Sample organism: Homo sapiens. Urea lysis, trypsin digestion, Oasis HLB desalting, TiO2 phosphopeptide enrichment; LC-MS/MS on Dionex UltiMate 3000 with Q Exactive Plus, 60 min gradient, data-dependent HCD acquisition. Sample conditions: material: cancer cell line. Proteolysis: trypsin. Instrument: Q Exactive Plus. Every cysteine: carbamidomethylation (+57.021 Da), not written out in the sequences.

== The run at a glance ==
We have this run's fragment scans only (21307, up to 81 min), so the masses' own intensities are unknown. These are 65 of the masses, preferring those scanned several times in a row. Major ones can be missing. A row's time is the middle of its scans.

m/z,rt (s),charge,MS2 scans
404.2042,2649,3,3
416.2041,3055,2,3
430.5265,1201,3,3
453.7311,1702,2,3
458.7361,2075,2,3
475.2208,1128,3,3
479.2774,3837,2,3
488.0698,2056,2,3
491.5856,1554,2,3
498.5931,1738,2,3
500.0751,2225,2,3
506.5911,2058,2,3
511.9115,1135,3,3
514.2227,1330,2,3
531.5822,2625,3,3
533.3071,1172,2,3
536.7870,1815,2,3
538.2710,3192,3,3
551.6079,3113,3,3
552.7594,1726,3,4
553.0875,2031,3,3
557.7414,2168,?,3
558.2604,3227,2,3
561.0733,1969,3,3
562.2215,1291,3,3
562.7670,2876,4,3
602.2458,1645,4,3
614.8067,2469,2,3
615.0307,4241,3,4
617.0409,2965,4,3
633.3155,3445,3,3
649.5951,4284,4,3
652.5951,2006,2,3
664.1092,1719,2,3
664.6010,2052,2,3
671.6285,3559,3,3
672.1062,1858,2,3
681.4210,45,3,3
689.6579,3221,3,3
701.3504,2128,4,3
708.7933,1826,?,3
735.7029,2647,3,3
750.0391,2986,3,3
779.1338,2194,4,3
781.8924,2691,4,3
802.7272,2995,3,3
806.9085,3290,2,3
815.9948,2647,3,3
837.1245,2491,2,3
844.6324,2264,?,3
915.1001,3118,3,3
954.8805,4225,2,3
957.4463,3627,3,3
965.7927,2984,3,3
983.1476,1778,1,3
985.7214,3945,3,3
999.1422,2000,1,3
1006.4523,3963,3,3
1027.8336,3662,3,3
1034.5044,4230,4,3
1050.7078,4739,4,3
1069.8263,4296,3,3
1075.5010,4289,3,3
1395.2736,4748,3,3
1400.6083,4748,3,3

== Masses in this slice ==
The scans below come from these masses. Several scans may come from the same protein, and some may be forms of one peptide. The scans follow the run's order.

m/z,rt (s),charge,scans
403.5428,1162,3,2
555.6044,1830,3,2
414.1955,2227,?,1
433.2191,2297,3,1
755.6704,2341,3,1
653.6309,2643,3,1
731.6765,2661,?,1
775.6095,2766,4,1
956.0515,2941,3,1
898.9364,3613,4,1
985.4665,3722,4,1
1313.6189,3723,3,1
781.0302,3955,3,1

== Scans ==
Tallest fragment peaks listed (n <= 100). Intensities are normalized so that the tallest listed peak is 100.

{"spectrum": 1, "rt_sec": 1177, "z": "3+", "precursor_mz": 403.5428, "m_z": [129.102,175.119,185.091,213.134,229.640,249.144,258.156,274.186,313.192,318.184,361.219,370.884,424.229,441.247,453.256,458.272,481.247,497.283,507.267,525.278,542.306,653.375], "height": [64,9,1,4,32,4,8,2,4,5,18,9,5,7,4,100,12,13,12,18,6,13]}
Peak identities: 175.119 (y1), 185.091 (internal PS), 229.640 (y4^2), 258.156 (b2), 274.186 (y2), 361.219 (y3), 370.884 (precursor-H3PO4^3), 424.229 (b4-H3PO4), 441.247 (y4-NH3), 458.272 (y4), 525.278 (b5-H3PO4), 653.375 (b6-H3PO4)
Assignment: RTPS(+79.97)TKPSVR [moderate] or RTPST(+79.97)KPSVR [very low] or RT(+79.97)PSTKPSVR [very low]

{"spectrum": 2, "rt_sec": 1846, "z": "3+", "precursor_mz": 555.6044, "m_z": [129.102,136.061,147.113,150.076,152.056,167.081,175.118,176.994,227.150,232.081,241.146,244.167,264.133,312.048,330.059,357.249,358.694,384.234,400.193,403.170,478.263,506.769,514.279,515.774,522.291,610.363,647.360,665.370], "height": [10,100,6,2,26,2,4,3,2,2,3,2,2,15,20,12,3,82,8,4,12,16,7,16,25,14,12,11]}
Peak identities: 129.102 (y1-H2O), 147.113 (y1), 241.146 (b4^2), 357.249 (y3), 384.234 (b3), 647.360 (b6-H2O), 665.370 (b6)
Assignment: RINPPSSGGTSSS(+79.97)PIK [low] or RINPPSSGGTS(+79.97)SSPIK [very low] or RINPPSSGGTSS(+79.97)SPIK [very low] or RINPPSS(+79.97)GGTSSSPIK [very low]

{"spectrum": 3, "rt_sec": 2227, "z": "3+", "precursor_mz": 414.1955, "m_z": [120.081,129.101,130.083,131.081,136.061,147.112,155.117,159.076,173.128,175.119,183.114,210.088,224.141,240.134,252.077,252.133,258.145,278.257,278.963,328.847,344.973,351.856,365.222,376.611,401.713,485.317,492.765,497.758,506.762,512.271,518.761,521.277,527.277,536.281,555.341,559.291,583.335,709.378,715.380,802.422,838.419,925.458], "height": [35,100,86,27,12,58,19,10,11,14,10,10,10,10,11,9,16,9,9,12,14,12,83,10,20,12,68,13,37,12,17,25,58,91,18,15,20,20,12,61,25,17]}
Peak identities: 129.101 (y1-H2O), 131.081 (a2), 147.112 (y1), 159.076 (b2), 258.145 (y2-H2O), 401.713 (y6^2), 492.765 (y8-H3PO4^2), 536.281 (y9-H3PO4^2), 559.291 (y4), 715.380 (y5), 802.422 (y6)
Assignment: ASS(+79.97)LSRPWEK [very high]

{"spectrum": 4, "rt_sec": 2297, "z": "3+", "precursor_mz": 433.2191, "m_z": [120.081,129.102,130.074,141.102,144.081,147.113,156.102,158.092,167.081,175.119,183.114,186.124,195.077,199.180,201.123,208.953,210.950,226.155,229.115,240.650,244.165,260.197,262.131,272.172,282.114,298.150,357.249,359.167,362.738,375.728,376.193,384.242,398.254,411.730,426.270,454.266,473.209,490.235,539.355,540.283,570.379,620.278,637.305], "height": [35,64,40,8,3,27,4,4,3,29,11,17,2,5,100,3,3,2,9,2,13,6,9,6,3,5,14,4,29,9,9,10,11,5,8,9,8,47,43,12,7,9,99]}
Peak identities: -
Assignment: not identified

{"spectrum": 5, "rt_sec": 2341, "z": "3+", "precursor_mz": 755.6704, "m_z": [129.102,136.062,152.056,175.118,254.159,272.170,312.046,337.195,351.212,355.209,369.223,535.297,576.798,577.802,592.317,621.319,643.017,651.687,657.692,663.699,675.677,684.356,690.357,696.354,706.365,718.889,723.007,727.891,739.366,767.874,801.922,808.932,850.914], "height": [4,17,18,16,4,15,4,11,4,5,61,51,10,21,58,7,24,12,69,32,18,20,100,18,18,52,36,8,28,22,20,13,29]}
Peak identities: -
Assignment: no confident match

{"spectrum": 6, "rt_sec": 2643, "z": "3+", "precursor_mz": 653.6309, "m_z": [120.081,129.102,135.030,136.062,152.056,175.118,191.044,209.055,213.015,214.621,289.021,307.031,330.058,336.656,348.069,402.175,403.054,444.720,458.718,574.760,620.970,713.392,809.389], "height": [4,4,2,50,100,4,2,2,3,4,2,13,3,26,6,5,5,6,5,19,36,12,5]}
Peak identities: 175.118 (y1), 214.621 (b3^2), 336.656 (b5^2), 402.175 (b6^2), 458.718 (b7^2), 574.760 (b9-H3PO4^2), 620.970 (precursor-H3PO4^3), 713.392 (y6)
Assignment: RRDEDMLYS(+79.97)PELAQR [high]

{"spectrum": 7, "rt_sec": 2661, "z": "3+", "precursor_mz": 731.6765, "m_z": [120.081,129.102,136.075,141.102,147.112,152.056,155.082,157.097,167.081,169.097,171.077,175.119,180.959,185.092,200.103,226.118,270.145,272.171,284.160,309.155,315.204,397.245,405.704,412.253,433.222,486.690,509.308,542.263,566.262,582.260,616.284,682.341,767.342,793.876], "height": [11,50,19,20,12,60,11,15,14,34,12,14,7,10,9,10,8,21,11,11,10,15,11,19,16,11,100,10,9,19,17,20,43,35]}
Peak identities: 129.102 (y1-H2O), 147.112 (y1), 157.097 (a2), 167.081 (b2-H2O), 185.092 (b2), 284.160 (b3), 315.204 (y3), 397.245 (b4), 412.253 (y4), 509.308 (y5), 582.260 (y11^2), 682.341 (b7-NH3)
Assignment: SPVLSNTTTEPASTMS(+79.97)PPPAK [moderate] or SPVLSNTTTEPAST(+79.97)MSPPPAK [very low] or SPVLSNTTTEPAS(+79.97)TMSPPPAK [very low]

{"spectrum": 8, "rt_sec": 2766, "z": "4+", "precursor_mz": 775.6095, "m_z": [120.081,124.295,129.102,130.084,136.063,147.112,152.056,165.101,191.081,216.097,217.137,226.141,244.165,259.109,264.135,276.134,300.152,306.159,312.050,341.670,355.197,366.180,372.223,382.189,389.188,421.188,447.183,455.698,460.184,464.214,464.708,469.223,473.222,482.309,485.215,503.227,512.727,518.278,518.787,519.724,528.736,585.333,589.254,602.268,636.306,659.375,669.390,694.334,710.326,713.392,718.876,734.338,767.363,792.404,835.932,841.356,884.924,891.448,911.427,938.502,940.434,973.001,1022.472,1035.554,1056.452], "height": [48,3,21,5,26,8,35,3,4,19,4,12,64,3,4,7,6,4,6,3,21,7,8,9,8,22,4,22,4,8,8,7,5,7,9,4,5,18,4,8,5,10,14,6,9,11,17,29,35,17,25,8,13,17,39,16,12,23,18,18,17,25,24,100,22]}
Peak identities: 120.081 (immonium F), 129.102 (y1-H2O), 130.084 (y1-NH3), 147.112 (y1), 216.097 (internal SQ), 217.137 (a2), 244.165 (y2), 276.134 (internal QF), 355.197 (y3-NH3), 372.223 (y3), 382.189 (b3), 421.188 (b7^2), 455.698 (b8-H2O^2), 460.184 (internal SPQM(+15.99)), 464.708 (b8^2), 469.223 (b4), 518.278 (y9^2), 519.724 (b9-H2O^2), 528.736 (b9^2), 585.333 (y5), 602.268 (b10^2), 694.334 (b6), 713.392 (y6), 734.338 (y12^2), 792.404 (y14-H3PO4^2), 835.932 (y15-H3PO4^2), 841.356 (b7), 884.924 (y15^2), 938.502 (y8), 940.434 (b16-H2O^2), 1022.472 (y17^2), 1035.554 (y9), 1056.452 (b9)
Assignment: MIHSPQM(+15.99)SQFQSLTHQS(+79.97)PPQQNVQPK [high]

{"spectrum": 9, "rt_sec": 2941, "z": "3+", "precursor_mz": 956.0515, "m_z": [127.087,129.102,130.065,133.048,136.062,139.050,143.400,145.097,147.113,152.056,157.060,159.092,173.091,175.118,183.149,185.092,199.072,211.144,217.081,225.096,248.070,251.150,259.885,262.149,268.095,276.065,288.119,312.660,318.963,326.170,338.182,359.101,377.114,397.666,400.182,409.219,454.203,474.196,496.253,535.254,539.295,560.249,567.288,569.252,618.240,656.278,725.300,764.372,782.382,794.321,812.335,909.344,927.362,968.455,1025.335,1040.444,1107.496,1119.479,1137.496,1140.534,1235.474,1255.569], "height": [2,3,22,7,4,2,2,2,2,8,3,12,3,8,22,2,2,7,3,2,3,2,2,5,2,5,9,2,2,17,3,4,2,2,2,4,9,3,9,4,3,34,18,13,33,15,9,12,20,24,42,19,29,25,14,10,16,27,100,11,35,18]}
Peak identities: 145.097 (internal TA-CO), 159.092 (immonium W), 173.091 (internal TA), 175.118 (y1), 183.149 (internal PL-CO), 199.072 (internal SE-H2O), 211.144 (internal PL), 217.081 (internal SE), 225.096 (internal SH), 248.070 (internal CS), 251.150 (internal HI), 262.149 (y2), 276.065 (internal DC), 288.119 (internal TAD), 326.170 (internal PLD), 338.182 (internal SHI), 359.101 (internal CSE-H2O), 377.114 (internal CSE), 409.219 (y3), 454.203 (b4), 474.196 (internal WTAD), 496.253 (y4), 535.254 (b9^2), 539.295 (a5), 567.288 (b5), 569.252 (y10-H3PO4^2), 618.240 (y10^2), 656.278 (y5), 725.300 (y6-H3PO4), 764.372 (b7-H2O), 782.382 (b7), 812.335 (y7-H3PO4), 927.362 (y8-H3PO4), 968.455 (b8), 1025.335 (y8), 1040.444 (y9-H3PO4), 1137.496 (y10-H3PO4), 1140.534 (b10), 1235.474 (y10), 1255.569 (b11)
Assignment: TQSHISQWTADCSEPLDSS(+79.97)CSFSR [high]

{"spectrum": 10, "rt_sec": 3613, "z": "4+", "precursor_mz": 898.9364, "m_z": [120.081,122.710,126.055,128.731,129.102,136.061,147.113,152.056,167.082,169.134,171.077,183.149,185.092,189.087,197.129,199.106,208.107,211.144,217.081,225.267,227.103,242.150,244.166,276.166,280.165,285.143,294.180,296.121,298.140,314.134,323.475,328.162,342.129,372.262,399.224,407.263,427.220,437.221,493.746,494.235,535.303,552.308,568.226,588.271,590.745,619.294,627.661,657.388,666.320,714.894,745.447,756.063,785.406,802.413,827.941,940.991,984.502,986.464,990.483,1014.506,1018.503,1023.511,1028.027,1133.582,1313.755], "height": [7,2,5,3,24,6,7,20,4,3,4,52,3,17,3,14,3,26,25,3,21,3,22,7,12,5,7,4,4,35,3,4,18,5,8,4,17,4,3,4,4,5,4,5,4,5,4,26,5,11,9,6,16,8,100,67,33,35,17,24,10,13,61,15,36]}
Peak identities: 120.081 (immonium F), 129.102 (y1-H2O), 147.113 (y1), 167.082 (internal SP-H2O), 183.149 (internal PL-CO), 185.092 (internal SP), 189.087 (a2), 199.106 (internal PT), 211.144 (internal PL), 217.081 (b2), 227.103 (internal EP), 244.166 (y2), 296.121 (b3-H2O), 314.134 (b3), 342.129 (internal PED), 372.262 (y3), 399.224 (a4), 427.220 (b4), 552.308 (y10^2), 568.226 (internal PEPED), 627.661 (y17^3), 657.388 (y12^2), 714.894 (y13^2), 827.941 (y15^2), 940.991 (y17^2), 984.502 (y18^2), 1028.027 (y19^2), 1313.755 (y12)
Assignment: SEPLPTFNQFS(+79.97)PISSPEPEDPIKDNGFGIKPK [moderate] or SEPLPT(+79.97)FNQFSPISSPEPEDPIKDNGFGIKPK [very low]

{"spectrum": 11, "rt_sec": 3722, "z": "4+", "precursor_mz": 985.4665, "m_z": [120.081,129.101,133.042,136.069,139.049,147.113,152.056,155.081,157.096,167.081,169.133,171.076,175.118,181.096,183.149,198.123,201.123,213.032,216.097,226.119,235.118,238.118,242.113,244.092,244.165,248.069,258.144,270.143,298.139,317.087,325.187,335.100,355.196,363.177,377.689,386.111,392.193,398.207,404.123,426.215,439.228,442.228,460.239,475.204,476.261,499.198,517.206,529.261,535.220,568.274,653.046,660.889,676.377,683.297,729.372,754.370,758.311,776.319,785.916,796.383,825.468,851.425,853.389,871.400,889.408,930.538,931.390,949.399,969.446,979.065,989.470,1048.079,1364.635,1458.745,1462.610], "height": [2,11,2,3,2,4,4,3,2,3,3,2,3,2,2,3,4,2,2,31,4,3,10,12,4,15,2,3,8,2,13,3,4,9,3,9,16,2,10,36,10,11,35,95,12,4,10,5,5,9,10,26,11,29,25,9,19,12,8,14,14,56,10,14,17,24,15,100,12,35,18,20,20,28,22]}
Peak identities: 129.101 (y1-H2O), 133.042 (immonium C(cam)), 147.113 (y1), 198.123 (internal PQ-CO), 201.123 (internal SI), 216.097 (internal NE-CO), 226.119 (internal PQ), 235.118 (internal PH), 244.092 (internal NE), 248.069 (b2), 258.144 (y2-H2O), 298.139 (internal PEA), 317.087 (b3-H2O), 325.187 (internal PQV), 335.100 (b3), 363.177 (internal PHQ), 377.689 (y7-H3PO4^2), 404.123 (b4-H2O), 426.215 (y8-H3PO4^2), 439.228 (internal PQVN), 442.228 (y4-H2O), 460.239 (y4), 475.204 (y8^2), 476.261 (internal LPHQ), 517.206 (b5-H2O), 529.261 (y5-H3PO4), 535.220 (b5), 568.274 (internal PQVNE), 683.297 (internal PQVNED), 754.370 (y7-H3PO4), 776.319 (b8-H2O), 851.425 (y8-H3PO4), 889.408 (b9-H2O), 931.390 (y8-H2O), 949.399 (y8), 969.446 (y17^2), 1364.635 (y13-H3PO4), 1462.610 (y13)
Assignment: SCSSISTALPQVNEDLVSLPHQLPEASEPPQS(+79.97)PSEK [high]

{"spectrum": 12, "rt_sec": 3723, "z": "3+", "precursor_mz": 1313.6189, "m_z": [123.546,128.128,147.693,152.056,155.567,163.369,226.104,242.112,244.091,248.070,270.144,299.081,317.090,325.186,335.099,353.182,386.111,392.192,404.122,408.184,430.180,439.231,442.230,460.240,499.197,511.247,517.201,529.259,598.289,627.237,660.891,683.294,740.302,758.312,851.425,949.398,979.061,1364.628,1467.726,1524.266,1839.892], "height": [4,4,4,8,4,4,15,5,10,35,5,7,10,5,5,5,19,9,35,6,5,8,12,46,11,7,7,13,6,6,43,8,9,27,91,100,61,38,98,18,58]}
The same neutral mass as scan 11, in a different charge state and at about the same time. The peaks in common include that scan's b2, b3, y4 and y8.
Peak identities: 244.091 (internal NE), 248.070 (b2), 317.090 (b3-H2O), 325.186 (internal PQV), 335.099 (b3), 404.122 (b4-H2O), 439.231 (internal PQVN), 442.230 (y4-H2O), 460.240 (y4), 517.201 (b5-H2O), 529.259 (y5-H3PO4), 627.237 (y5), 683.294 (internal PQVNED), 851.425 (y8-H3PO4), 949.398 (y8), 1364.628 (y13-H3PO4), 1467.726 (y27-H3PO4^2), 1524.266 (y28-H3PO4^2), 1839.892 (y17-H3PO4)
Assignment: SCSSISTALPQVNEDLVSLPHQLPEASEPPQS(+79.97)PSEK [high]

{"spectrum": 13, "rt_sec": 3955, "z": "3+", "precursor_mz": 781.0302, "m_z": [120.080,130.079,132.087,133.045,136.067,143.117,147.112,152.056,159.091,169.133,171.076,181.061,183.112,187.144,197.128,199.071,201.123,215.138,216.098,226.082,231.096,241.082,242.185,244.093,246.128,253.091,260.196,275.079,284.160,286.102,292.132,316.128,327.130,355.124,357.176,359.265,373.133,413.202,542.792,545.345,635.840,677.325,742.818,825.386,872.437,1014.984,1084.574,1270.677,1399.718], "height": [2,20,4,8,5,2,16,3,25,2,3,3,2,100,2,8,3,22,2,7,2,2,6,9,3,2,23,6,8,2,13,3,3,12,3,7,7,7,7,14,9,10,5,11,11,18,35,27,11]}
Peak identities: 147.112 (y1), 159.091 (immonium W), 187.144 (a2), 197.128 (b2-H2O), 215.138 (b2), 242.185 (y2-H2O), 253.091 (internal HD), 260.196 (y2), 284.160 (b3-H3PO4), 316.128 (internal WE), 359.265 (y3), 413.202 (b4-H3PO4), 542.792 (y9^2), 545.345 (y4), 635.840 (y11^2), 872.437 (y15^2), 1014.984 (y18-H3PO4^2), 1084.574 (y9), 1270.677 (y11), 1399.718 (y12)
Assignment: TLS(+79.97)ESSAWESVSSHDIWVLK [high] or TLSES(+79.97)SAWESVSSHDIWVLK [very low]

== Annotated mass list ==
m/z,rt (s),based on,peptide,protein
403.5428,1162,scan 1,RTPS(+79.97)TKPSVR (site uncertain),MTSS1
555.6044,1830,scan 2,RINPPSSGGTSSS(+79.97)PIK (only a guess),"POU2F1, if the peptide is right"
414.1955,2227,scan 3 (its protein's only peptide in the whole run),ASS(+79.97)LSRPWEK,PLEKHO1 (rests on one peptide)
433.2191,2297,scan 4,unknown,-
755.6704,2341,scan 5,unknown,-
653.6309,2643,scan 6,RRDEDMLYS(+79.97)PELAQR,WBP11
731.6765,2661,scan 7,SPVLSNTTTEPASTMS(+79.97)PPPAK (site uncertain),USP36
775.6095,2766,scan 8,MIHSPQM(+15.99)SQFQSLTHQS(+79.97)PPQQNVQPK,BRD4
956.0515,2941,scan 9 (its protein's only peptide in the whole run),TQSHISQWTADCSEPLDSS(+79.97)CSFSR,CTIF (rests on one peptide)
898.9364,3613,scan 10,SEPLPTFNQFS(+79.97)PISSPEPEDPIKDNGFGIKPK (site uncertain),ZNF592
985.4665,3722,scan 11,SCSSISTALPQVNEDLVSLPHQLPEASEPPQS(+79.97)PSEK,USP36
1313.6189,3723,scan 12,SCSSISTALPQVNEDLVSLPHQLPEASEPPQS(+79.97)PSEK,USP36
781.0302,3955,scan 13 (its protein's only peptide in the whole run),TLS(+79.97)ESSAWESVSSHDIWVLK (site uncertain),STYXL2 (rests on one peptide)

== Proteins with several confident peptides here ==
- Scans 7, 11 and 12: 2 peptides of Ubiquitin carboxyl-terminal hydrolase 36 (USP36, Q9P275). These scans cover residues 667-687 and 776-811 of its 1123 residues.